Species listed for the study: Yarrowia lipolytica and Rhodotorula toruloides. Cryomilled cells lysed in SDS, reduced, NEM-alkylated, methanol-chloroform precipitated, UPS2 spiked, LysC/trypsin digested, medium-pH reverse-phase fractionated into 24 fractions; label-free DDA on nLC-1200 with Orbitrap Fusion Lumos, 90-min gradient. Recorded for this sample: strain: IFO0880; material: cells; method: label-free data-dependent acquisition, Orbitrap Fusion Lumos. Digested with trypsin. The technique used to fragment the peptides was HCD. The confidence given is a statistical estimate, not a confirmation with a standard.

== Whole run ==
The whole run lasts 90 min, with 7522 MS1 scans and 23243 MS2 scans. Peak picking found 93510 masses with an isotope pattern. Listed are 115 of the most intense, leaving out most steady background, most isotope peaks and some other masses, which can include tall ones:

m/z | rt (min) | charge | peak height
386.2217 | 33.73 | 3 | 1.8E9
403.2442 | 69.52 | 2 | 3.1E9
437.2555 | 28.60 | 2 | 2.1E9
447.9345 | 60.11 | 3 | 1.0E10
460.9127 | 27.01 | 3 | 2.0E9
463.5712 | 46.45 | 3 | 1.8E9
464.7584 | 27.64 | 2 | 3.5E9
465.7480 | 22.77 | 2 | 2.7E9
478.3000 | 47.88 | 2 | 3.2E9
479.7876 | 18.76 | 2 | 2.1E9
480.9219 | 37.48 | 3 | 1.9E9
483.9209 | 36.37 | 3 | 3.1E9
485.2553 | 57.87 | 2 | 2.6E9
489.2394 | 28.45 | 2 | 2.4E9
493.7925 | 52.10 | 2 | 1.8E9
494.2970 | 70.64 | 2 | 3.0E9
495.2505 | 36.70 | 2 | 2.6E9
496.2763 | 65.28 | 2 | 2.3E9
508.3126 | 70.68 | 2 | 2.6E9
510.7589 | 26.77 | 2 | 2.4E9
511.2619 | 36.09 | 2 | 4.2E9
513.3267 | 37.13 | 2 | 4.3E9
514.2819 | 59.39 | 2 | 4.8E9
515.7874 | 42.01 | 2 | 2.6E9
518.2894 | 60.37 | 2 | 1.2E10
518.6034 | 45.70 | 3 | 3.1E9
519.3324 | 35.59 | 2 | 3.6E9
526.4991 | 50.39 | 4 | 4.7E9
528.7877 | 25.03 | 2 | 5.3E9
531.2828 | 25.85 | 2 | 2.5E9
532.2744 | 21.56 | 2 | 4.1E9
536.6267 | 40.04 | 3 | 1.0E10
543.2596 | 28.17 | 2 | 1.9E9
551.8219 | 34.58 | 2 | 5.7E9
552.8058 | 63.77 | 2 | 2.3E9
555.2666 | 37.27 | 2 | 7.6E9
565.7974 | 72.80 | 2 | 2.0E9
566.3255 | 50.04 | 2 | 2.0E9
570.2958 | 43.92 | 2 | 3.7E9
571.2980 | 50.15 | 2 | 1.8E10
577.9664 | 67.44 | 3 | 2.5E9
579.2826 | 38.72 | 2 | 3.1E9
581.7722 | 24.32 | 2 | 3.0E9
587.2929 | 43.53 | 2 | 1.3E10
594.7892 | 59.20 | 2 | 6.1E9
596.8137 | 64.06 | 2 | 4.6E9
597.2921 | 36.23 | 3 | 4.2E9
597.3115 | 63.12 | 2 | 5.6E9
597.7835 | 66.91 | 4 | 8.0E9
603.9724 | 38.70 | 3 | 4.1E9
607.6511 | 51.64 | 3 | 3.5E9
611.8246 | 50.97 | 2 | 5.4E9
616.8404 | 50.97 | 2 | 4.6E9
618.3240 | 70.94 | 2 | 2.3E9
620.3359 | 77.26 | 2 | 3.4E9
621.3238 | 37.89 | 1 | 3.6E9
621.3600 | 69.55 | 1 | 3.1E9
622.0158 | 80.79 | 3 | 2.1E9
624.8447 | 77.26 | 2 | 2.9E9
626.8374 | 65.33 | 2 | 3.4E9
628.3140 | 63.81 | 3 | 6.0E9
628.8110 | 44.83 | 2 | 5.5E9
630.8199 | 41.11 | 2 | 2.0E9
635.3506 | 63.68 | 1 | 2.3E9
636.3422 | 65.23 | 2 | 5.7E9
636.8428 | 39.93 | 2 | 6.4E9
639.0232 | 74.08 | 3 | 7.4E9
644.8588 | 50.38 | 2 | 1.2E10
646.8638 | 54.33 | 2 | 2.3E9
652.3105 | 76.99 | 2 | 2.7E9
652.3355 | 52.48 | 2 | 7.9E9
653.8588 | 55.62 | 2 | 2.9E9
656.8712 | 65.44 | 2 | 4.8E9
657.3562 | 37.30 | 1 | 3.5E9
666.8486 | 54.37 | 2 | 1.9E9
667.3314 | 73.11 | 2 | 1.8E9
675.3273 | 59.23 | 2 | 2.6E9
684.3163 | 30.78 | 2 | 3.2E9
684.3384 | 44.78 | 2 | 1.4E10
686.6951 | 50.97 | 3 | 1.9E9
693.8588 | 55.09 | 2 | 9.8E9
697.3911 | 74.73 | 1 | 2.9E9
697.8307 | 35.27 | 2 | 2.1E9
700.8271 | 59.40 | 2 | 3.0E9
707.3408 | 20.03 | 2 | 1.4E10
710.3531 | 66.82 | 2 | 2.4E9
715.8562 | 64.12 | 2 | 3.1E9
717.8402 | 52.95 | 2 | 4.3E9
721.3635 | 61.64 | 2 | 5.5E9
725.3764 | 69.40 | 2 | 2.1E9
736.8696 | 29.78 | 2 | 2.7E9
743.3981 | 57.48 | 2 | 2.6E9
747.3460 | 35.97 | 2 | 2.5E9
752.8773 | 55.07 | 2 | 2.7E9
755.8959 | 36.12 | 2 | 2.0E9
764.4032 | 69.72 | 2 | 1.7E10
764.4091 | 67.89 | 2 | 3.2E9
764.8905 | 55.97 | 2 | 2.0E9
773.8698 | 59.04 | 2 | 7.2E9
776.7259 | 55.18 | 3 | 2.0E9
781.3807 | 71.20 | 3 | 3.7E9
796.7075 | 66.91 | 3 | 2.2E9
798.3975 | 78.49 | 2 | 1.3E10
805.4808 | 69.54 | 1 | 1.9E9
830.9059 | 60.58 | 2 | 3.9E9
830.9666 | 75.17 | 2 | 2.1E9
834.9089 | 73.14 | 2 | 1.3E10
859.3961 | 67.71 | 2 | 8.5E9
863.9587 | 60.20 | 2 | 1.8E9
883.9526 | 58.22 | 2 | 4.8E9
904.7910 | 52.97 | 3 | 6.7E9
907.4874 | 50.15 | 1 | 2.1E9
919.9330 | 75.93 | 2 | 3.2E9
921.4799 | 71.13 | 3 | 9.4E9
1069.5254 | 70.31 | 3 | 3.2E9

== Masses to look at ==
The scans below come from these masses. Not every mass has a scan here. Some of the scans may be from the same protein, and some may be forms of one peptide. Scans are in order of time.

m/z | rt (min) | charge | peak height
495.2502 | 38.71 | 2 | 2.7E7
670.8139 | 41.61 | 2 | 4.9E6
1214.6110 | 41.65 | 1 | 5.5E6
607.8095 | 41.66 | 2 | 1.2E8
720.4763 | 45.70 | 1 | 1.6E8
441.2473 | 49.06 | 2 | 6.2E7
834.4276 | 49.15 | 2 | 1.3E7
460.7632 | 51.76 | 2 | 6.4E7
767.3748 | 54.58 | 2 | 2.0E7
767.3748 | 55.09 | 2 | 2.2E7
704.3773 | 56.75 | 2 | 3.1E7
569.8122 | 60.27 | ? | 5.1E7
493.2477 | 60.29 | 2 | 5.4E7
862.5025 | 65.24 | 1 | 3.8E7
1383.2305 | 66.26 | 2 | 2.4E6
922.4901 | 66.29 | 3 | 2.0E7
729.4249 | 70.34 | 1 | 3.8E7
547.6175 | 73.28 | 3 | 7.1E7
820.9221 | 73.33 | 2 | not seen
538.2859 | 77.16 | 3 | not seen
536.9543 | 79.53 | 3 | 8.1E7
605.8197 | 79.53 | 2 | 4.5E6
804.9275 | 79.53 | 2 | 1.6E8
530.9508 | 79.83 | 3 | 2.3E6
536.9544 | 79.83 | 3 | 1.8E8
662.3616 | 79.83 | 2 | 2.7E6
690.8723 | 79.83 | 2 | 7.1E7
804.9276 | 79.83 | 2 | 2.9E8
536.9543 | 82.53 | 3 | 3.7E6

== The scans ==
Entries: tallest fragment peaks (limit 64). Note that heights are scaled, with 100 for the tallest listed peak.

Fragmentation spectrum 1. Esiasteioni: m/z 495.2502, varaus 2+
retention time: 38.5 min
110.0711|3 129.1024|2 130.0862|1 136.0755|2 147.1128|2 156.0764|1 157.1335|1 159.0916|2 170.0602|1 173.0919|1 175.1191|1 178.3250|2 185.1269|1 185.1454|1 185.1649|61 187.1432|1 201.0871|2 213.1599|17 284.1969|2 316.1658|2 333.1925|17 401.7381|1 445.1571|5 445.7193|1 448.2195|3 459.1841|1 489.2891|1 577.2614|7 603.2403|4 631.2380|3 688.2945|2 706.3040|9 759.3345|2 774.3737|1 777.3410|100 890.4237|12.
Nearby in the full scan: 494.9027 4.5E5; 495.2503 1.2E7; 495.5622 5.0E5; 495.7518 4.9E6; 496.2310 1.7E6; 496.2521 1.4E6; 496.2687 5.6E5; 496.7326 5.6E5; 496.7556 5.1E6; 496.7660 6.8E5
Assigned peaks:
147.11  y1
333.19  y2
448.22  y3
577.26  y4
706.30  y5
777.34  y6
890.42  y7
445.72  y7^2
213.16  b2
284.20  b3
129.10  y1-H2O
130.09  y1-NH3
316.17  y2-NH3
688.29  y5-H2O
759.33  y6-H2O
185.16  a2
157.13  int. IA-CO
173.09  int. AE-CO
185.13  int. IA
201.09  int. AE
445.16  int. AEED
159.09  Imm-W
Peptide: VIAEEDWK
Certainty: 99%

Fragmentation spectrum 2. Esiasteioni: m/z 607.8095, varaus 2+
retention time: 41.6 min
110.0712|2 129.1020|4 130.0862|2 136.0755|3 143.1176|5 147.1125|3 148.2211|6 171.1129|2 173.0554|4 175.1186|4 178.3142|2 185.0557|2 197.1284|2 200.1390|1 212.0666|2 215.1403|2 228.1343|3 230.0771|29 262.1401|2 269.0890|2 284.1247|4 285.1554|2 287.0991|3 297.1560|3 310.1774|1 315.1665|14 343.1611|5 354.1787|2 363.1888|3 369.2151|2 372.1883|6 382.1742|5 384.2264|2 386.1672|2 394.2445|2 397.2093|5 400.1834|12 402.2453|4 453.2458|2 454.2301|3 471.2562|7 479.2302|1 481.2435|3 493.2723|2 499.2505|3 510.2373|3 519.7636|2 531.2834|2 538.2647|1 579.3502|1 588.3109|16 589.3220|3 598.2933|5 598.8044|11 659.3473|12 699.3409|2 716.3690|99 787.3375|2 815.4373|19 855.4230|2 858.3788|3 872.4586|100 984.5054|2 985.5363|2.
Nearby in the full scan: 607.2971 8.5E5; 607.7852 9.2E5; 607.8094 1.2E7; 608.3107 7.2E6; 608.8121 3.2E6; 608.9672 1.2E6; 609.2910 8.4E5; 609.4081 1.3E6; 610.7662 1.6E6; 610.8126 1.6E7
Assigned peaks:
175.12  y1
402.25  y3
531.28  y4
588.31  y5
659.35  y6
716.37  y7
815.44  y8
872.46  y9
985.54  y10
493.27  y10^2
173.06  b2
230.08  b3
343.16  b4
400.18  b5
499.25  b6
699.34  y7-NH3
212.07  b3-H2O
382.17  b5-H2O
481.24  b6-H2O
538.26  b7-H2O
315.17  a4
372.19  a5
471.26  a6
598.80  precursor-H2O^2
143.12  int. GI-CO
171.11  int. GI
200.14  int. NL-CO
228.13  int. NL
285.16  int. GGIG
Peptide: DGGIGVGAGENLR
Certainty: 99%

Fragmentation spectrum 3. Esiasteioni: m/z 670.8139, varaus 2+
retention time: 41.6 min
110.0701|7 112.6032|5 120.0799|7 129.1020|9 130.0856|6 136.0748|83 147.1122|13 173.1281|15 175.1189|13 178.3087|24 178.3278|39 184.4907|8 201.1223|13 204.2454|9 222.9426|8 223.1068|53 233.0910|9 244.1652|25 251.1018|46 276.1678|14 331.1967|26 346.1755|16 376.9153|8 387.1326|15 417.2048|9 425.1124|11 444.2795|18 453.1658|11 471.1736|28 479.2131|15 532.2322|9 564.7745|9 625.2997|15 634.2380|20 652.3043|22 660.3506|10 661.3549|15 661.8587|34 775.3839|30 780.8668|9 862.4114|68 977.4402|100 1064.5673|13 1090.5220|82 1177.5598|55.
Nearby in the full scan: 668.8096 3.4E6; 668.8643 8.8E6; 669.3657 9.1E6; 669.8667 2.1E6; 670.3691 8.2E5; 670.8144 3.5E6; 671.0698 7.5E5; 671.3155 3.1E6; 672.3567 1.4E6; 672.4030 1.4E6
Assigned peaks:
147.11  y1
244.17  y2
331.20  y3
444.28  y4
775.38  y7
862.41  y8
977.44  y9
1090.52  y10
1177.56  y11
251.10  b2
479.21  b4
129.10  y1-H2O
130.09  y1-NH3
233.09  b2-H2O
346.18  b3-H2O
223.11  a2
173.13  int. SL-CO
201.12  int. SL
136.07  Imm-Y
Peptide: YSLDSSEDISPK
Certainty: 99%

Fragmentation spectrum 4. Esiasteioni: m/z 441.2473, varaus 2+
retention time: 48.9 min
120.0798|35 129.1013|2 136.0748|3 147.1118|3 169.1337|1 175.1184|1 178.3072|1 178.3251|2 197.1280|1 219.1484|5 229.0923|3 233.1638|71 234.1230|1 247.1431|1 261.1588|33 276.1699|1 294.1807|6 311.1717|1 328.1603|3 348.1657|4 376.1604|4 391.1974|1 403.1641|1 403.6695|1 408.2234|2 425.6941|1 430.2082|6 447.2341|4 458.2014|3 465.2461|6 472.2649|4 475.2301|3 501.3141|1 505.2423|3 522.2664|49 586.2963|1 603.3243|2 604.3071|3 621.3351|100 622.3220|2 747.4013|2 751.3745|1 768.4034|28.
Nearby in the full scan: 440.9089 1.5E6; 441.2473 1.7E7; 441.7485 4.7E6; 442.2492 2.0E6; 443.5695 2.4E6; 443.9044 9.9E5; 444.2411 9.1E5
Assigned peaks:
147.11  y1
294.18  y2
408.22  y3
465.25  y4
522.27  y5
621.34  y6
311.17  y6^2
768.40  y7
261.16  b2
129.10  y1-H2O
276.17  y2-H2O
391.20  y3-NH3
447.23  y4-H2O
505.24  y5-NH3
604.31  y6-NH3
751.37  y7-NH3
233.16  a2
219.15  int. FV-CO
229.09  int. GGN
247.14  int. FV
328.16  int. VGGN
376.16  int. GGNF
120.08  Imm-F
Peptide: LFVGGNFK
Certainty: 99%

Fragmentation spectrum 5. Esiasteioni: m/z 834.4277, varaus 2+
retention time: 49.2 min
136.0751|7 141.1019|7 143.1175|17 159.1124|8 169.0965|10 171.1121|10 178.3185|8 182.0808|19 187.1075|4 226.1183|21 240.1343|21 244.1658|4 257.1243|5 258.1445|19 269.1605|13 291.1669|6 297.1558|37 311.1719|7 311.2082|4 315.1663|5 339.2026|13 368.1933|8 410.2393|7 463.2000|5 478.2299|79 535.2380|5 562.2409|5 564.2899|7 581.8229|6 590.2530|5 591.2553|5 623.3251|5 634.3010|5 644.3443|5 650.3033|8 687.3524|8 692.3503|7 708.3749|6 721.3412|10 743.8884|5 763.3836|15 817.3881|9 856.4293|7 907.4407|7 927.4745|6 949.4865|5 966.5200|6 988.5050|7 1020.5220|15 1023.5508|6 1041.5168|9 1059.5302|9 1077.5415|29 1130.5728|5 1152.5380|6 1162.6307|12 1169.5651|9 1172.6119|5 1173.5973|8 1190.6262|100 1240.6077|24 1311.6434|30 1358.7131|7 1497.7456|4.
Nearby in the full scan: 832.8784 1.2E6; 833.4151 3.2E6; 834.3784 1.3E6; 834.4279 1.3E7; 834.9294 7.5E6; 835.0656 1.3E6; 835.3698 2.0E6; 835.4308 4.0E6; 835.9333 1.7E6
Assigned peaks:
182.08  y1
478.23  y5
856.43  y8
927.47  y9
1041.52  y10
1169.57  y11
1240.61  y12
1311.64  y13
1497.75  y15
171.11  b2
258.14  b3
949.49  b10
1077.54  b11
1190.63  b12
644.34  b13^2
1358.71  b14
708.37  b15^2
743.89  b16^2
1152.54  y11-NH3
240.13  b3-H2O
339.20  b4-H2O
410.24  b5-H2O
1059.53  b11-H2O
1172.61  b12-H2O
1173.60  b12-NH3
143.12  a2
1162.63  a12
141.10  int. PA-CO
159.11  int. SV-CO
169.10  int. PA
187.11  int. SV
226.12  int. PAG
297.16  int. PAGA
136.08  Imm-Y
Peptide: GISVAAQNAHQLPAGAY
Certainty: 99%

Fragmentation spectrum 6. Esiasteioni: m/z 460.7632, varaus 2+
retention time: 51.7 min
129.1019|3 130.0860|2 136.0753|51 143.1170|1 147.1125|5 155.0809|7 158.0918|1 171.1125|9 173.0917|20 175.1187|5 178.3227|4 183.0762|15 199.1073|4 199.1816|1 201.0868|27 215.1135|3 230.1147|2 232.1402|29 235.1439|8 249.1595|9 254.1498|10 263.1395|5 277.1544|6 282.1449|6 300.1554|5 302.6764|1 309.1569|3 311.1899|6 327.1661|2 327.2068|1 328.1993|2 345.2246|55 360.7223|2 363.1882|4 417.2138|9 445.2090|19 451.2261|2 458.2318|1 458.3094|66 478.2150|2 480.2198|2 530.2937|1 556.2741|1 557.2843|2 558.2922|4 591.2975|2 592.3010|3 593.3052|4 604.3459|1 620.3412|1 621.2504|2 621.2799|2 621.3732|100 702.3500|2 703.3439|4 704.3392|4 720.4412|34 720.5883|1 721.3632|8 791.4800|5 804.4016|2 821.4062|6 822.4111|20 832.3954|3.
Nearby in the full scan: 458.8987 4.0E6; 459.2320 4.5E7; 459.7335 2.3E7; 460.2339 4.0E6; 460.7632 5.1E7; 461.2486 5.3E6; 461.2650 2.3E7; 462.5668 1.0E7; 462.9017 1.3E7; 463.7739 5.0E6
Assigned peaks:
175.12  y1
232.14  y2
345.22  y3
458.31  y4
621.37  y5
311.19  y5^2
720.44  y6
360.72  y6^2
791.48  y7
201.09  b2
300.16  b3
158.09  y1-NH3
215.11  y2-NH3
328.20  y3-NH3
604.35  y5-NH3
302.68  y5-NH3^2
183.08  b2-H2O
282.14  b3-H2O
445.21  b4-H2O
558.29  b5-H2O
173.09  a2
143.12  int. AV-CO
171.11  int. AV
235.14  int. VY-CO
249.16  int. YL-CO
263.14  int. VY
277.15  int. YL
136.08  Imm-Y
Peptide: EAVYLLGR
Certainty: 99%

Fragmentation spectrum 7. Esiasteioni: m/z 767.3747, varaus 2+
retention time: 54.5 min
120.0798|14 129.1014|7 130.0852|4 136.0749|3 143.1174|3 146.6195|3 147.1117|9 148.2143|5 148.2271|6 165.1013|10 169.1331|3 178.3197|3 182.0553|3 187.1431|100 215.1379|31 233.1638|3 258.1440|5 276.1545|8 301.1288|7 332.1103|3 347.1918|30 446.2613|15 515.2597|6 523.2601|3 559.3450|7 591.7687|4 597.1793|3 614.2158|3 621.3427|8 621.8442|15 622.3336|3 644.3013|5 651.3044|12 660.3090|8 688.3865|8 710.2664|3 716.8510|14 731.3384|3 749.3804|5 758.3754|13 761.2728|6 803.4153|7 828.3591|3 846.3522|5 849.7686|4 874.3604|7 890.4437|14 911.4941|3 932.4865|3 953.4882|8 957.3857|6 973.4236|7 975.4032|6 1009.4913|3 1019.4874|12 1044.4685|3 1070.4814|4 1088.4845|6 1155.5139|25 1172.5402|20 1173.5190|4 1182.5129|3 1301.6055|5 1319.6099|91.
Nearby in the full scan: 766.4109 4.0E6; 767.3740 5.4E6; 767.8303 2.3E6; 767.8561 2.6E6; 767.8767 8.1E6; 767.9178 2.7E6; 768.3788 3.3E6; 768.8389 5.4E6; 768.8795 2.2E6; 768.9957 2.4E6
Assigned peaks:
147.11  y1
276.15  y2
347.19  y3
446.26  y4
559.35  y5
688.39  y6
803.42  y7
890.44  y8
1019.49  y9
1172.54  y10
1319.61  y11
660.31  y11^2
716.85  y12^2
215.14  b2
515.26  b4
644.30  b5
731.34  b6
846.35  b7
975.40  b8
1088.48  b9
129.10  y1-H2O
130.09  y1-NH3
258.14  y2-H2O
1155.51  y10-NH3
1301.61  y11-H2O
651.30  y11-H2O^2
828.36  b7-H2O
957.39  b8-H2O
1070.48  b9-H2O
187.14  a2
758.38  precursor-H2O^2
301.13  int. FH(ox)
332.11  int. ESD
120.08  Imm-F
Peptide: TIFH(ox)ESDELVAEK
Certainty: 90%

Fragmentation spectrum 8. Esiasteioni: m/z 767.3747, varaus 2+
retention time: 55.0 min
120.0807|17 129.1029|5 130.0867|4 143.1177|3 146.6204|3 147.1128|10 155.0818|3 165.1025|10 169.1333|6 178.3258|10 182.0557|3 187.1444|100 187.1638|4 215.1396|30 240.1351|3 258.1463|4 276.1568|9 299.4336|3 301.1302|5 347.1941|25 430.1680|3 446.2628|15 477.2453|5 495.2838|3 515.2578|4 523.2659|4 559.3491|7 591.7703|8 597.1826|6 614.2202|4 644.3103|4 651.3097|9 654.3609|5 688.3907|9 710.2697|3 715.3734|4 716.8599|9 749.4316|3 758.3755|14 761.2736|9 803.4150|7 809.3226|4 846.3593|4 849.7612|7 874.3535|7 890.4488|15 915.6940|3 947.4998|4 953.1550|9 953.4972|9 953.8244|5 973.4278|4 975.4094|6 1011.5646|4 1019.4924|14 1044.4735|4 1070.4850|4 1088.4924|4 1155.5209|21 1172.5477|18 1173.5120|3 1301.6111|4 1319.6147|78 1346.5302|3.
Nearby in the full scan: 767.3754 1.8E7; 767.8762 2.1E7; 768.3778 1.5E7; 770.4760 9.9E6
The same precursor as scan 7. Recurring here: that scan's y5, y6, y7, y8, y9, y10, y11 and y12^2.
Assigned peaks:
147.11  y1
276.16  y2
347.19  y3
446.26  y4
559.35  y5
688.39  y6
803.42  y7
890.45  y8
1019.49  y9
1172.55  y10
1319.61  y11
716.86  y12^2
215.14  b2
515.26  b4
644.31  b5
846.36  b7
975.41  b8
1088.49  b9
129.10  y1-H2O
130.09  y1-NH3
258.15  y2-H2O
1155.52  y10-NH3
1301.61  y11-H2O
651.31  y11-H2O^2
1070.49  b9-H2O
187.14  a2
758.38  precursor-H2O^2
301.13  int. FH(ox)
120.08  Imm-F
Peptide: TIFH(ox)ESDELVAEK
Certainty: 90%

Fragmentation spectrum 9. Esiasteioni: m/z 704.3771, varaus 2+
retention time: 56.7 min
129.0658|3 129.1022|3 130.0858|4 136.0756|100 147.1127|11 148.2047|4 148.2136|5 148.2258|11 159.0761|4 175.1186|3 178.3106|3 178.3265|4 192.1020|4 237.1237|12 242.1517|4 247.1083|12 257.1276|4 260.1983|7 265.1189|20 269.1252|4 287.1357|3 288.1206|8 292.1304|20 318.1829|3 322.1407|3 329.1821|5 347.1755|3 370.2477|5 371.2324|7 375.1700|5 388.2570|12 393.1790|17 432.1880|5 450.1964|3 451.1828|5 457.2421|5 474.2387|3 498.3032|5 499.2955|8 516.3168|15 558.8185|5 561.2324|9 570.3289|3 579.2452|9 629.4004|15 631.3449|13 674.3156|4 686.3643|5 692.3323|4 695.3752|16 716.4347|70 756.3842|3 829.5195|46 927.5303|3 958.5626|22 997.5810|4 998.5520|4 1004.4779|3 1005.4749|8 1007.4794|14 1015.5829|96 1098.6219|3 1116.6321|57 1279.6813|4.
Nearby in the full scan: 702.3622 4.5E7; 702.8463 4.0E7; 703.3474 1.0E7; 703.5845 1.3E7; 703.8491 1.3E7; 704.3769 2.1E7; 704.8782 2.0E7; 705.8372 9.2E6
Assigned peaks:
147.11  y1
260.20  y2
388.26  y3
516.32  y4
629.40  y5
716.43  y6
829.52  y7
958.56  y8
1015.58  y9
1116.63  y10
558.82  y10^2
129.07  b2
292.13  b3
393.18  b4
450.20  b5
579.25  b6
692.33  b7
129.10  y1-H2O
130.09  y1-NH3
370.25  y3-H2O
371.23  y3-NH3
498.30  y4-H2O
499.30  y4-NH3
997.58  y9-H2O
998.55  y9-NH3
1098.62  y10-H2O
631.34  y11-H2O^2
375.17  b4-H2O
432.19  b5-H2O
561.23  b6-H2O
674.32  b7-H2O
695.38  precursor-H2O^2
159.08  int. TG
237.12  int. YT-CO
242.15  int. LQ
247.11  int. YT-H2O
257.13  int. QQ
265.12  int. YT
288.12  int. TGE
322.14  int. YTG
329.18  int. SLQ
451.18  int. YTGE
457.24  int. SLQQ
136.08  Imm-Y
Peptide: GAYTGEISLQQLK
Certainty: 99%

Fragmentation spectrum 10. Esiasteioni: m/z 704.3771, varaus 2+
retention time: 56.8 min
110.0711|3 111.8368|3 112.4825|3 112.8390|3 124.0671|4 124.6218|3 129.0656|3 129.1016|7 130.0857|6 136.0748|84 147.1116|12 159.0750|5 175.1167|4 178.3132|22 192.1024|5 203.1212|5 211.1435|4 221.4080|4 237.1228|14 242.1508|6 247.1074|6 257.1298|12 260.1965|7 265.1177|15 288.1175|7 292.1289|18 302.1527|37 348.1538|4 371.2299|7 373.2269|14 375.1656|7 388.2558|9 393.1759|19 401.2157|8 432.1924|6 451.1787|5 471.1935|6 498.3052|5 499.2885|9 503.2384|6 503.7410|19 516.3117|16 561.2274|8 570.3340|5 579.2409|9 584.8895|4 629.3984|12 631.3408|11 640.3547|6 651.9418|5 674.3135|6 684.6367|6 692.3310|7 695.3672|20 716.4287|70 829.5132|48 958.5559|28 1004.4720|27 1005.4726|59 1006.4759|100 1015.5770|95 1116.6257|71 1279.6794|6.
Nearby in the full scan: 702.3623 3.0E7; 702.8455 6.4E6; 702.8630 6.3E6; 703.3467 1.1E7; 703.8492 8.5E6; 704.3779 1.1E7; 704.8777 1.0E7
The same precursor as scan 9 and at about the same time. Recurring here: scan 9's y3, y4, y5, y6, y7, y8, y9 and y10.
Assigned peaks:
147.11  y1
260.20  y2
388.26  y3
516.31  y4
629.40  y5
716.43  y6
829.51  y7
958.56  y8
1015.58  y9
1116.63  y10
1279.68  y11
129.07  b2
292.13  b3
393.18  b4
579.24  b6
692.33  b7
129.10  y1-H2O
130.09  y1-NH3
371.23  y3-NH3
498.31  y4-H2O
499.29  y4-NH3
631.34  y11-H2O^2
375.17  b4-H2O
561.23  b6-H2O
674.31  b7-H2O
695.37  precursor-H2O^2
159.08  int. TG
237.12  int. YT-CO
242.15  int. LQ
247.11  int. YT-H2O
265.12  int. YT
288.12  int. TGE
451.18  int. YTGE
136.07  Imm-Y
Peptide: GAYTGEISLQQLK
Certainty: 99%

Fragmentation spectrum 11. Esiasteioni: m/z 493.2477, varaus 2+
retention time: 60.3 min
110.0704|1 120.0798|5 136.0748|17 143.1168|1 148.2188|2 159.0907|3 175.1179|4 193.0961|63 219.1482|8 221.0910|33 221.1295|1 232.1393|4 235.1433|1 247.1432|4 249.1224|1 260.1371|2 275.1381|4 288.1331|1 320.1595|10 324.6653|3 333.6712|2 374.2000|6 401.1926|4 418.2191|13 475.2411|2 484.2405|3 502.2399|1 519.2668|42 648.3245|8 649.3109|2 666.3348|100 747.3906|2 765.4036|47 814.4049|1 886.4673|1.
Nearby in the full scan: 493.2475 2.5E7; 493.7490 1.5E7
Assigned peaks:
175.12  y1
232.14  y2
418.22  y3
519.27  y4
260.14  y4^2
666.33  y5
333.67  y5^2
765.40  y6
221.09  b2
320.16  b3
401.19  y3-NH3
502.24  y4-NH3
648.32  y5-H2O
649.31  y5-NH3
324.67  y5-H2O^2
747.39  y6-H2O
374.20  y6-H2O^2
193.10  a2
484.24  precursor-H2O^2
219.15  int. VF-CO
221.13  int. FT-CO
247.14  int. VF
249.12  int. FT
288.13  int. TW
120.08  Imm-F
136.07  Imm-Y
159.09  Imm-W
Peptide: GYVFTWGR
Certainty: 99%

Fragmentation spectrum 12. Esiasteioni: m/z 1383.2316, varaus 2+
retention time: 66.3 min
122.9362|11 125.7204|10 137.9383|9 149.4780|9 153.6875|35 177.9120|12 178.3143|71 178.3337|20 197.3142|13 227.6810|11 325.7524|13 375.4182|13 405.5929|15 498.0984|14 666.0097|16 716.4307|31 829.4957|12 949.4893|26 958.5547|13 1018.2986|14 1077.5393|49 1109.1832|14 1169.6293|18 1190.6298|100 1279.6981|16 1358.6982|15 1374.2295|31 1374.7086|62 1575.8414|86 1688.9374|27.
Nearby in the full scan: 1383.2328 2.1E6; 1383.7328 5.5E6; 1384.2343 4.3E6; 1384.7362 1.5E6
Against scan 5, this peptide measures about 1097.61 Da heavier. Recurring here: that scan's b10, b11, b12 and b14. Shifted by that mass: that scan's y1 to 1279.70 (y11 here), y5 to 1575.84 (y15 here).
Assigned peaks:
716.43  y6
958.55  y8
1279.70  y11
1575.84  y15
1688.94  y16
1169.63  y22^2
949.49  b10
1077.54  b11
1190.63  b12
1358.70  b14
1374.23  precursor-H2O^2
1374.71  precursor-NH3^2
Peptide: GISVAAQNAHQLPAGAYTGEISLQQLK
Certainty: 90%

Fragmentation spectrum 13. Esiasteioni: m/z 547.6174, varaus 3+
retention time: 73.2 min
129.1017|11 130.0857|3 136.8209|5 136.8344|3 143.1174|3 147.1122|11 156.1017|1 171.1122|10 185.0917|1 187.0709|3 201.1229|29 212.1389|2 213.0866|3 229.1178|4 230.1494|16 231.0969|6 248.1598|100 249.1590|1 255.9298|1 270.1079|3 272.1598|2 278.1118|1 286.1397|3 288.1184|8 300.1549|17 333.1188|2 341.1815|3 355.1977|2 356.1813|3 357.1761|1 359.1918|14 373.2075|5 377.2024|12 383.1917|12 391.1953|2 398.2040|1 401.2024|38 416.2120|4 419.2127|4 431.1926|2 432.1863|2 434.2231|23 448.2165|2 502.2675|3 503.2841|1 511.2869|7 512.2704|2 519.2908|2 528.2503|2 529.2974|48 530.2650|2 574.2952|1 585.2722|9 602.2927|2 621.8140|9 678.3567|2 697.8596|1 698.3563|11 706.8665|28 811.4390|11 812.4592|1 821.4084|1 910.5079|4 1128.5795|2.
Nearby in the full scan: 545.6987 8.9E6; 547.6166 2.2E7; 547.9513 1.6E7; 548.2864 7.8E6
Assigned peaks:
391.20  y3
528.25  y4
585.27  y5
698.36  y6
811.44  y7
910.51  y8
1128.58  y9
621.81  y10^2
678.36  y11^2
706.87  y12^2
229.12  b2
286.14  b3
697.86  y12-H2O^2
201.12  a2
432.19  int. NW(diox)V
Peptide: DIGLNW(diox)VILGHSER
Certainty: 90%

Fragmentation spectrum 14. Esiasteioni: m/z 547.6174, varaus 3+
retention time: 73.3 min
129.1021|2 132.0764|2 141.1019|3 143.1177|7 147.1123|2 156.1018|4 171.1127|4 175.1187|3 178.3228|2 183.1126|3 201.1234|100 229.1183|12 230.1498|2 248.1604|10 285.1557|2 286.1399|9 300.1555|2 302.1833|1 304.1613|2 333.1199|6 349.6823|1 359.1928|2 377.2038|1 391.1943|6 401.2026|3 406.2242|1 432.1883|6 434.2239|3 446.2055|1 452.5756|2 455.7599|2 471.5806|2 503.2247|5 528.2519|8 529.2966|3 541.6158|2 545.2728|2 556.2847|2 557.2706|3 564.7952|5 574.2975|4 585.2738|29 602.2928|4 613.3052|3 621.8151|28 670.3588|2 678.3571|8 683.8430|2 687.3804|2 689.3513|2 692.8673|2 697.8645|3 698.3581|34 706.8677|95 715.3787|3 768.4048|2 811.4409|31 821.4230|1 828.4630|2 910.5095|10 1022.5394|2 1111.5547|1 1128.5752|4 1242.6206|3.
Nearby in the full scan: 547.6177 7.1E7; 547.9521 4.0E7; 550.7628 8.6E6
Same precursor as scan 13 and at about the same time. Shared peaks include scan 13's y5, y6, y7, y8, y9, y10^2, y11^2 and y12^2.
Assigned peaks:
175.12  y1
304.16  y2
391.19  y3
528.25  y4
585.27  y5
698.36  y6
349.68  y6^2
811.44  y7
406.22  y7^2
910.51  y8
455.76  y8^2
1128.58  y9
564.80  y9^2
1242.62  y10
621.82  y10^2
678.36  y11^2
452.58  y11^3
706.87  y12^2
471.58  y12^3
229.12  b2
286.14  b3
1111.55  y9-NH3
556.28  y9-NH3^2
613.31  y10-NH3^2
697.86  y12-H2O^2
201.12  a2
541.62  precursor-H2O^3
143.12  int. IG-CO
171.11  int. IG
285.16  int. GLN
333.12  int. NW(diox)
432.19  int. NW(diox)V
446.21  int. LNW(diox)
503.22  int. GLNW(diox)
545.27  int. LNW(diox)V
Peptide: DIGLNW(diox)VILGHSER
Certainty: 90%

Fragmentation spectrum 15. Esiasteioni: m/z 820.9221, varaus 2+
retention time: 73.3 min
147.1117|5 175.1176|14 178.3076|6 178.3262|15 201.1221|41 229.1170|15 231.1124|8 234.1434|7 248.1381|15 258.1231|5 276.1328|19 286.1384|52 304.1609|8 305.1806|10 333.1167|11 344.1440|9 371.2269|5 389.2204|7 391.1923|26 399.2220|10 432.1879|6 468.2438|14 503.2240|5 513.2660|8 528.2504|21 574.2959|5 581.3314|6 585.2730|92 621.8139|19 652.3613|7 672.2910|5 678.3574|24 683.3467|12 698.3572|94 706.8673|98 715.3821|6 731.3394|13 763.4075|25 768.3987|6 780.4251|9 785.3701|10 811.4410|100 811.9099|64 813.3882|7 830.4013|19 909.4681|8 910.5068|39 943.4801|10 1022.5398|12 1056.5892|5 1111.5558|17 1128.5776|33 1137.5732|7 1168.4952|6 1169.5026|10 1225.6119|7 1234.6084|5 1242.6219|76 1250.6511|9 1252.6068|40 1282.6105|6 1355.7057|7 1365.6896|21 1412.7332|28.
Same neutral mass as scan 13, in a different charge state and at about the same time. The peaks in common include scan 13's y5, y6, y7, y8, y9, y10^2, y11^2 and y12^2.
Assigned peaks:
175.12  y1
304.16  y2
391.19  y3
528.25  y4
585.27  y5
698.36  y6
811.44  y7
910.51  y8
1128.58  y9
1242.62  y10
621.81  y10^2
1355.71  y11
678.36  y11^2
1412.73  y12
706.87  y12^2
763.41  y13^2
229.12  b2
286.14  b3
399.22  b4
513.27  b5
731.34  b6
830.40  b7
943.48  b8
1250.65  b11
1111.56  y9-NH3
201.12  a2
371.23  a4
811.91  precursor-H2O^2
333.12  int. NW(diox)
432.19  int. NW(diox)V
503.22  int. GLNW(diox)
Peptide: DIGLNW(diox)VILGHSER
Certainty: 90%

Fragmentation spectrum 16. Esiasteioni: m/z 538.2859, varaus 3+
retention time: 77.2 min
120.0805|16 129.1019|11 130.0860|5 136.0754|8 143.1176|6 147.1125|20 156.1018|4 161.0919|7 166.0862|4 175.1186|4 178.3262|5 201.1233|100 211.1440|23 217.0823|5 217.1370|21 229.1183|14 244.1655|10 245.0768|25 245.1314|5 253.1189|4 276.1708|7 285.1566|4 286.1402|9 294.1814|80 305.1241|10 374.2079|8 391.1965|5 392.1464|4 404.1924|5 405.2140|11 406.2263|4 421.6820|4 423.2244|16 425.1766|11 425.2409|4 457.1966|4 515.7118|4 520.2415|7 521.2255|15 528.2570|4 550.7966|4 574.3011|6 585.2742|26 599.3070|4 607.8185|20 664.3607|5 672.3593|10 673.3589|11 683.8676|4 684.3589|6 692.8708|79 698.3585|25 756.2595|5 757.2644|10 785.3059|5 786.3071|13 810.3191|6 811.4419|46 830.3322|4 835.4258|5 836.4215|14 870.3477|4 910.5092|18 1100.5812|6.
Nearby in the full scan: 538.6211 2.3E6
Against scan 15, the neutral mass is about 27.99 Da lighter. Shared peaks include scan 15's b3, y1, y3, y4, y5, y6, y7 and y8. Shifted by that mass, divided by the ion's charge: that scan's y9 to 1100.58, y10^2 to 607.82, y11^2 to 664.36, y12^2 to 692.87.
Assigned peaks:
175.12  y1
391.20  y3
528.26  y4
585.27  y5
698.36  y6
811.44  y7
406.23  y7^2
910.51  y8
1100.58  y9
550.80  y9^2
607.82  y10^2
664.36  y11^2
692.87  y12^2
229.12  b2
286.14  b3
599.31  y10-NH3^2
683.87  y12-H2O^2
684.36  y12-NH3^2
201.12  a2
217.08  int. SE
285.16  int. GLN
305.12  int. NW(kyn)
404.19  int. NW(kyn)V
Peptide: DIGLNW(kyn)VILGHSER
Certainty: 90%

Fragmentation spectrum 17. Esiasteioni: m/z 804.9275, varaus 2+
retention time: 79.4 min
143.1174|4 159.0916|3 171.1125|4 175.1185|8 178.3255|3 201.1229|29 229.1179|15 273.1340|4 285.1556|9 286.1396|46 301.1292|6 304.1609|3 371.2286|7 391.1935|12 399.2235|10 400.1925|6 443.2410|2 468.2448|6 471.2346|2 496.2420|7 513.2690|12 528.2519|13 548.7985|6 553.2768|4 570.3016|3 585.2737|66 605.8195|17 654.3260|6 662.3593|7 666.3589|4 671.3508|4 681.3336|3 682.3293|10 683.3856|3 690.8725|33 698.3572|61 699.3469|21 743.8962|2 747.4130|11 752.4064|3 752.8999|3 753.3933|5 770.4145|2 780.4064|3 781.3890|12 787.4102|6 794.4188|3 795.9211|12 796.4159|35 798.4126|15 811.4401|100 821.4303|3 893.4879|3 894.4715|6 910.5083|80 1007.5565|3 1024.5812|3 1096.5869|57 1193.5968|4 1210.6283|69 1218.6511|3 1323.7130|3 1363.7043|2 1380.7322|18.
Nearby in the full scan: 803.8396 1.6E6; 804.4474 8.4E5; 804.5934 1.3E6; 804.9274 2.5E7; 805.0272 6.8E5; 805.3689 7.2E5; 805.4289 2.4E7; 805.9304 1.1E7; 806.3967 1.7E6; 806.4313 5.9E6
Compared with scan 16, the neutral mass is about 4.00 Da lighter. Shared peaks include that scan's b3, y1, y3, y4, y5, y6, y7 and y8. Shifted by that mass, divided by the ion's charge: scan 16's y9 to 1096.59, y9^2 to 548.80, y10^2 to 605.82, y11^2 to 662.36, y12^2 to 690.87.
Assigned peaks:
175.12  y1
304.16  y2
391.19  y3
528.25  y4
585.27  y5
698.36  y6
811.44  y7
910.51  y8
1096.59  y9
548.80  y9^2
1210.63  y10
605.82  y10^2
1323.71  y11
662.36  y11^2
1380.73  y12
690.87  y12^2
747.41  y13^2
229.12  b2
286.14  b3
399.22  b4
513.27  b5
699.35  b6
798.41  b7
1024.58  b9
1218.65  b11
794.42  y7-NH3
1193.60  y10-NH3
1363.70  y12-NH3
496.24  b5-NH3
681.33  b6-H2O
780.41  b7-H2O
781.39  b7-NH3
893.49  b8-H2O
894.47  b8-NH3
1007.56  b9-NH3
201.12  a2
371.23  a4
671.35  a6
770.41  a7
795.92  precursor-H2O^2
796.42  precursor-NH3^2
143.12  int. IG-CO
171.11  int. IG
273.13  int. NW-CO
285.16  int. GLN
301.13  int. NW
471.23  int. GLNW
159.09  Imm-W
Peptide: DIGLNWVILGHSER
Certainty: 99%

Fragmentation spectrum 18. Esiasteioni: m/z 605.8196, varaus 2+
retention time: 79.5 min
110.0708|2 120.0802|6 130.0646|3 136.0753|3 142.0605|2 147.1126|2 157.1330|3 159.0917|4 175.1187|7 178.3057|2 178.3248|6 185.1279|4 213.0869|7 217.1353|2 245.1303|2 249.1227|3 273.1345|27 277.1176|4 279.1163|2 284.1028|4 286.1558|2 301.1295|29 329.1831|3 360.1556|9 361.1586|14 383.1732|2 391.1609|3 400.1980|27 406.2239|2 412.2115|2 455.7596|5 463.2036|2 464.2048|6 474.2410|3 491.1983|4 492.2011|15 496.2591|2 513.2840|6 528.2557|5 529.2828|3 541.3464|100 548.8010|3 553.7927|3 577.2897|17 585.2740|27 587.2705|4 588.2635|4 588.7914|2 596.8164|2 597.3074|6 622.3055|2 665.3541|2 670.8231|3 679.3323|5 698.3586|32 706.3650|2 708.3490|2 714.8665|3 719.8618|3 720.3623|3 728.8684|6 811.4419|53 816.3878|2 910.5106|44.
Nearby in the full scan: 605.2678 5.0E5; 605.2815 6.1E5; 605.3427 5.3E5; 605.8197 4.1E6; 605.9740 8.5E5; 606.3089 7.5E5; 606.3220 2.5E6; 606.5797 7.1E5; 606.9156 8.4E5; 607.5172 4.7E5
Compared with scan 17, this peptide measures about 398.22 Da lighter. The two peak together, so the shorter may have broken off the longer in the ion source. Recurring here: that scan's y1, y4, y5, y6, y7, y8 and y9^2. Moved by the same mass: scan 17's b6 to 301.13 (b2 here), b7 to 400.20 (b3 here).
Assigned peaks:
175.12  y1
528.26  y4
585.27  y5
698.36  y6
811.44  y7
406.22  y7^2
910.51  y8
455.76  y8^2
548.80  y9^2
301.13  b2
400.20  b3
513.28  b4
284.10  b2-NH3
383.17  b3-NH3
496.26  b4-NH3
273.13  a2
596.82  precursor-H2O^2
597.31  precursor-NH3^2
286.16  int. WV
110.07  Imm-H
159.09  Imm-W
Peptide: NWVILGHSER
Certainty: 99%

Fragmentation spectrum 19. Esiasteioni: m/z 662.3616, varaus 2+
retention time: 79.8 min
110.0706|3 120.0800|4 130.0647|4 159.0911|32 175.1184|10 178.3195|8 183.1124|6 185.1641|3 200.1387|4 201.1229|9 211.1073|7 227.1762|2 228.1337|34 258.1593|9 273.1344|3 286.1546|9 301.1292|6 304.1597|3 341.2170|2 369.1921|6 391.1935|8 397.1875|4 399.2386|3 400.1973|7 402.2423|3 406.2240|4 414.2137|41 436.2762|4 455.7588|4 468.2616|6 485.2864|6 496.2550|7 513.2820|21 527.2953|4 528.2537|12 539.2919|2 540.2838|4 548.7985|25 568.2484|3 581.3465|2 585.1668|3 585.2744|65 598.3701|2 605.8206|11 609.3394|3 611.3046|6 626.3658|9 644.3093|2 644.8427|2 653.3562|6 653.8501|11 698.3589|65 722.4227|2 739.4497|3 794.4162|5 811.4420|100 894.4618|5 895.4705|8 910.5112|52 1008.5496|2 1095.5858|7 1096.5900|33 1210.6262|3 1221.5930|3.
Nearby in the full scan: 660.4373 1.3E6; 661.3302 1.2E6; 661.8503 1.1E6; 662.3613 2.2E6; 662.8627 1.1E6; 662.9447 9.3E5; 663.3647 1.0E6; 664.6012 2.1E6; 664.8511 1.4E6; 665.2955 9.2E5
Relative to scan 18, this peptide measures about 113.08 Da heavier. Recurring here: that scan's y4, y5, y6, y7, y7^2, y8, y8^2 and y9^2. Moved by the same mass: scan 18's b2 to 414.21 (b3 here), b3 to 513.28 (b4 here), b4 to 626.37 (b5 here).
Assigned peaks:
175.12  y1
304.16  y2
391.19  y3
528.25  y4
585.27  y5
698.36  y6
811.44  y7
406.22  y7^2
910.51  y8
455.76  y8^2
1096.59  y9
548.80  y9^2
1210.63  y10
605.82  y10^2
228.13  b2
414.21  b3
513.28  b4
626.37  b5
739.45  b6
286.15  y2-H2O
568.25  y5-NH3
794.42  y7-NH3
540.28  y9-NH3^2
211.11  b2-NH3
397.19  b3-NH3
496.26  b4-NH3
609.34  b5-NH3
722.42  b6-NH3
200.14  a2
485.29  a4
598.37  a5
653.36  precursor-H2O^2
653.85  precursor-NH3^2
227.18  int. IL
273.13  int. NW-CO
301.13  int. NW
399.24  int. WVI
400.20  int. NWV
110.07  Imm-H
159.09  Imm-W
Peptide: LNWVILGHSER
Certainty: 99%

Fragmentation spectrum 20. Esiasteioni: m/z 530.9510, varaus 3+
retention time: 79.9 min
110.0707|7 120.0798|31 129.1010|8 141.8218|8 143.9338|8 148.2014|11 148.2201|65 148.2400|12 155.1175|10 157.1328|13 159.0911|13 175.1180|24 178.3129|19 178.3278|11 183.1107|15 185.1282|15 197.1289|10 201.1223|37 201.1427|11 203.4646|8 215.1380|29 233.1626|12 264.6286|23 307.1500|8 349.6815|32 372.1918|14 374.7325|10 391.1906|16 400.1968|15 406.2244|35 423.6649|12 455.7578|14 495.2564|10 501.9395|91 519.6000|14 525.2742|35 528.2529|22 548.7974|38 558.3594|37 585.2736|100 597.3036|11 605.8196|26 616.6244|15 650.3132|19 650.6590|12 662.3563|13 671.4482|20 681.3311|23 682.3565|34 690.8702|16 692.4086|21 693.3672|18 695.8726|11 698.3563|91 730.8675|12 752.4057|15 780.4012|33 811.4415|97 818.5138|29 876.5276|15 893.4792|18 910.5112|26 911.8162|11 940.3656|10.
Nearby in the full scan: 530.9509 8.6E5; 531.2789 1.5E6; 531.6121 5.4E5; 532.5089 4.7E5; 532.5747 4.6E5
Relative to scan 17, this peptide measures about 18.01 Da lighter. Shared peaks include scan 17's y5, y6, y7, y8, y9^2, y10^2, y11^2 and y12^2. Shifted by that mass: scan 17's b5 to 495.26, b6 to 681.33, b7 to 780.40.
Assigned peaks:
175.12  y1
391.19  y3
528.25  y4
264.63  y4^2
585.27  y5
698.36  y6
349.68  y6^2
811.44  y7
406.22  y7^2
910.51  y8
455.76  y8^2
548.80  y9^2
605.82  y10^2
662.36  y11^2
690.87  y12^2
495.26  b5
681.33  b6
780.40  b7
893.48  b8
597.30  y10-NH3^2
682.36  y12-NH3^2
183.11  a2
752.41  a7
525.27  precursor-NH3^3
400.20  int. NWV
110.07  Imm-H
159.09  Imm-W
Peptide: D(-h2o)IGLNWVILGHSER
Certainty: 90%

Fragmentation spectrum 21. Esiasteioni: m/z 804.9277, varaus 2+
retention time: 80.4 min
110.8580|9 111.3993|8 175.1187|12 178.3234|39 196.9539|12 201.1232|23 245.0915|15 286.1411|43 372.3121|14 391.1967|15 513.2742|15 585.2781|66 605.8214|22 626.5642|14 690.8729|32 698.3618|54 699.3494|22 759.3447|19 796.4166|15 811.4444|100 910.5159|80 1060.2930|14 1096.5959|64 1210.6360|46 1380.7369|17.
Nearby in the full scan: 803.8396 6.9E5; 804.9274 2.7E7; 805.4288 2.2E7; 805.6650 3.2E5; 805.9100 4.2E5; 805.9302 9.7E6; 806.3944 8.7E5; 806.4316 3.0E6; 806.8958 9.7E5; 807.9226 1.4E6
The same precursor as scan 17. Shared peaks include that scan's y6, y7, y8, y9, y10, y10^2, y12 and y12^2.
Assigned peaks:
175.12  y1
391.20  y3
585.28  y5
698.36  y6
811.44  y7
910.52  y8
1096.60  y9
1210.64  y10
605.82  y10^2
1380.74  y12
690.87  y12^2
286.14  b3
513.27  b5
699.35  b6
201.12  a2
796.42  precursor-NH3^2
Peptide: DIGLNWVILGHSER
Certainty: 99%

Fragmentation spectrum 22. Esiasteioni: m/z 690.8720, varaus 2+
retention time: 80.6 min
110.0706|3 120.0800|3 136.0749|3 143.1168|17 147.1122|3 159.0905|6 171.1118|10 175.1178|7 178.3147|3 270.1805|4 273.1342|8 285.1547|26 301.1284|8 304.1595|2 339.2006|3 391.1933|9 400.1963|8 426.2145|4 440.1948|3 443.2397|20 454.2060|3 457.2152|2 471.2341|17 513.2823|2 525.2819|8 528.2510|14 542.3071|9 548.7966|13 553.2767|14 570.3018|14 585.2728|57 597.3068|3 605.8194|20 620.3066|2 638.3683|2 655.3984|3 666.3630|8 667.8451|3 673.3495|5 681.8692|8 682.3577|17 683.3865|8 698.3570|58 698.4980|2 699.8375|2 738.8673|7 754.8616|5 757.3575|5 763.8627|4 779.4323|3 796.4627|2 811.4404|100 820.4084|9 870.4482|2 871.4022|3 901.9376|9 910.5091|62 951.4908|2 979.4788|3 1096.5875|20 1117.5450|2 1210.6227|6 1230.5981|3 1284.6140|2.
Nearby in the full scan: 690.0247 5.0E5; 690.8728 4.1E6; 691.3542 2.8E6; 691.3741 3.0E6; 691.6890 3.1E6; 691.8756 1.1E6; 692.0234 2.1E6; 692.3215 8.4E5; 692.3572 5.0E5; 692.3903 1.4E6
Relative to scan 19, the neutral mass is about 57.02 Da heavier. The two peak together, so the shorter may have broken off the longer in the ion source. Shared peaks include scan 19's y5, y6, y7, y8, y9, y9^2, y10 and y10^2. Shifted by that mass: scan 19's b2 to 285.15 (b3 here), b3 to 471.23 (b4 here), b4 to 570.30 (b5 here), b5 to 683.39 (b6 here), b6 to 796.46 (b7 here).
Assigned peaks:
175.12  y1
304.16  y2
391.19  y3
528.25  y4
585.27  y5
698.36  y6
811.44  y7
910.51  y8
1096.59  y9
548.80  y9^2
1210.62  y10
605.82  y10^2
171.11  b2
285.15  b3
471.23  b4
570.30  b5
683.39  b6
796.46  b7
597.31  y10-NH3^2
454.21  b4-NH3
553.28  b5-NH3
666.36  b6-NH3
143.12  a2
443.24  a4
542.31  a5
681.87  precursor-H2O^2
682.36  precursor-NH3^2
273.13  int. NW-CO
301.13  int. NW
400.20  int. NWV
513.28  int. LNWV
110.07  Imm-H
159.09  Imm-W
Peptide: GLNWVILGHSER
Certainty: 99%

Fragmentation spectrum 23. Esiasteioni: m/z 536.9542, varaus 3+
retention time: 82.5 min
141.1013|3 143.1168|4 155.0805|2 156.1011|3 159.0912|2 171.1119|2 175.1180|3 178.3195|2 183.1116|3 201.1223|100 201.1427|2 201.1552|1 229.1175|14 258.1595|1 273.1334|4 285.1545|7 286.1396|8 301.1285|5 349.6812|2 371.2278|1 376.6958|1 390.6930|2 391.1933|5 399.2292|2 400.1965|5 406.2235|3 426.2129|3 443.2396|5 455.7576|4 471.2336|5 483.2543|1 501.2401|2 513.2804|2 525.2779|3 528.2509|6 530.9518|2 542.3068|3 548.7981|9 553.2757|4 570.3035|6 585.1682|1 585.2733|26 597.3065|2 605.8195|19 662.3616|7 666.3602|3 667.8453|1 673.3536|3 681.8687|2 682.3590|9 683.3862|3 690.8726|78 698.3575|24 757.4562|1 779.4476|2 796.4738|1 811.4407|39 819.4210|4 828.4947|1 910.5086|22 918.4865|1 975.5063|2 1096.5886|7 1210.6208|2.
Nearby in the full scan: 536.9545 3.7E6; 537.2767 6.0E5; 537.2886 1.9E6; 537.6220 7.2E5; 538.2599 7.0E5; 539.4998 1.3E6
Same neutral mass as scan 21, in a different charge state, but 2 min later. Shared peaks include scan 21's y5, y6, y7, y8, y9, y10, y10^2 and y12^2.
Assigned peaks:
175.12  y1
391.19  y3
528.25  y4
585.27  y5
698.36  y6
349.68  y6^2
811.44  y7
406.22  y7^2
910.51  y8
455.76  y8^2
1096.59  y9
548.80  y9^2
1210.62  y10
605.82  y10^2
662.36  y11^2
690.87  y12^2
229.12  b2
286.14  b3
597.31  y10-NH3^2
681.87  y12-H2O^2
682.36  y12-NH3^2
201.12  a2
530.95  precursor-H2O^3
143.12  int. IG-CO
171.11  int. IG
273.13  int. NW-CO
285.15  int. GLN
301.13  int. NW
400.20  int. NWV
471.23  int. GLNW
513.28  int. LNWV
159.09  Imm-W
Peptide: DIGLNWVILGHSER
Certainty: 99%

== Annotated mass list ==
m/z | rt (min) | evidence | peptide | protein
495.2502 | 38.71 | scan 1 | VIAEEDWK | Triosephosphate isomerase (A0A2T0A1U1)
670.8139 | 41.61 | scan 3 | YSLDSSEDISPK | Proteophosphoglycan ppg4 (A0A0K3CEM5)
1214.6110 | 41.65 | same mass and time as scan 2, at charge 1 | DGGIGVGAGENLR | BY PROTMAP: gi|472581323|gb|EMS19067.1| Set and Cytidine deaminase-like domain containing protein [Rhodosporidium toruloides NP11] gi|647399877|emb|CDR44858.1| RHTO0S10e01926g1_1 [Rhodosporidium to... (A0A0K3CG34)
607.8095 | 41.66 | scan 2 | DGGIGVGAGENLR | BY PROTMAP: gi|472581323|gb|EMS19067.1| Set and Cytidine deaminase-like domain containing protein [Rhodosporidium toruloides NP11] gi|647399877|emb|CDR44858.1| RHTO0S10e01926g1_1 [Rhodosporidium to... (A0A0K3CG34)
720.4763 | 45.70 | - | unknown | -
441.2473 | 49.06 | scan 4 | LFVGGNFK | Triosephosphate isomerase (A0A2T0A1U1)
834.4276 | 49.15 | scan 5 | GISVAAQNAHQLPAGAY | Triosephosphate isomerase (A0A2T0A1U1)
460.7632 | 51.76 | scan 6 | EAVYLLGR | Proteophosphoglycan ppg4 (A0A0K3CEM5)
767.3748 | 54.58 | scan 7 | TIFH(ox)ESDELVAEK | Triosephosphate isomerase (A0A2T0A1U1)
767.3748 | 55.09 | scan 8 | TIFH(ox)ESDELVAEK | Triosephosphate isomerase (A0A2T0A1U1)
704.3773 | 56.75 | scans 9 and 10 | GAYTGEISLQQLK | Triosephosphate isomerase (A0A2T0A1U1)
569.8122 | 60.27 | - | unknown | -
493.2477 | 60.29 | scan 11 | GYVFTWGR | BY PROTMAP: gi|472581323|gb|EMS19067.1| Set and Cytidine deaminase-like domain containing protein [Rhodosporidium toruloides NP11] gi|647399877|emb|CDR44858.1| RHTO0S10e01926g1_1 [Rhodosporidium to... (A0A0K3CG34)
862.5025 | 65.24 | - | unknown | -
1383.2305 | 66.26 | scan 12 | GISVAAQNAHQLPAGAYTGEISLQQLK | Triosephosphate isomerase (A0A2T0A1U1)
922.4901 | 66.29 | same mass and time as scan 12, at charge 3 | GISVAAQNAHQLPAGAYTGEISLQQLK | Triosephosphate isomerase (A0A2T0A1U1)
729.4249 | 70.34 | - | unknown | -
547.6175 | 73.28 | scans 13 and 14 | DIGLNW(diox)VILGHSER | Triosephosphate isomerase (A0A2T0A1U1)
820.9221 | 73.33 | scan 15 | DIGLNW(diox)VILGHSER | Triosephosphate isomerase (A0A2T0A1U1)
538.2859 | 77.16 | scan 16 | DIGLNW(kyn)VILGHSER | Triosephosphate isomerase (A0A2T0A1U1)
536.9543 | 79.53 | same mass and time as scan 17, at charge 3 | DIGLNWVILGHSER | Triosephosphate isomerase (A0A2T0A1U1)
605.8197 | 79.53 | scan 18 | NWVILGHSER | Triosephosphate isomerase (A0A2T0A1U1)
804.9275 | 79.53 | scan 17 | DIGLNWVILGHSER | Triosephosphate isomerase (A0A2T0A1U1)
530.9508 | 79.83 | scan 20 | D(-h2o)IGLNWVILGHSER | Triosephosphate isomerase (A0A2T0A1U1)
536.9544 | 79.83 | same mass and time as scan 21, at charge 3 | DIGLNWVILGHSER | Triosephosphate isomerase (A0A2T0A1U1)
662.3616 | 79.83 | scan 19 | LNWVILGHSER | Triosephosphate isomerase (A0A2T0A1U1)
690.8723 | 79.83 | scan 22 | GLNWVILGHSER | Triosephosphate isomerase (A0A2T0A1U1)
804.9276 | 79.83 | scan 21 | DIGLNWVILGHSER | Triosephosphate isomerase (A0A2T0A1U1)
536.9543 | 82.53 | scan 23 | DIGLNWVILGHSER | Triosephosphate isomerase (A0A2T0A1U1)

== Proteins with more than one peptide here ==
- Scans 1, 4, 5, 7, 8, 9, 10, 12, 13, 14, 15, 16, 17, 18, 19, 20, 21, 22 and 23: 10 peptides of Triosephosphate isomerase (AAT19DRAFT_9300, A0A2T0A1U1). These scans cover residues 5-12, 58-98, 100-112 and 153-160 of its 259 residues.
- Scans 2 and 11: 2 peptides of BY PROTMAP: gi|472581323|gb|EMS19067.1| Set and Cytidine deaminase-like domain containing protein [Rhodosporidium toruloides NP11] gi|647399877|emb|CDR44858.1| RHTO0S10e01926g1_1 [Rhodosporidium to... (FGENESH: predicted gene_6.320, A0A0K3CG34). These scans cover residues 214-221 and 697-709 of its 712 residues.
- Scans 3 and 6: 2 peptides of Proteophosphoglycan ppg4 (FGENESH: predicted gene_5.406, A0A0K3CEM5). These scans cover residues 33-44 and 358-365 of its 730 residues.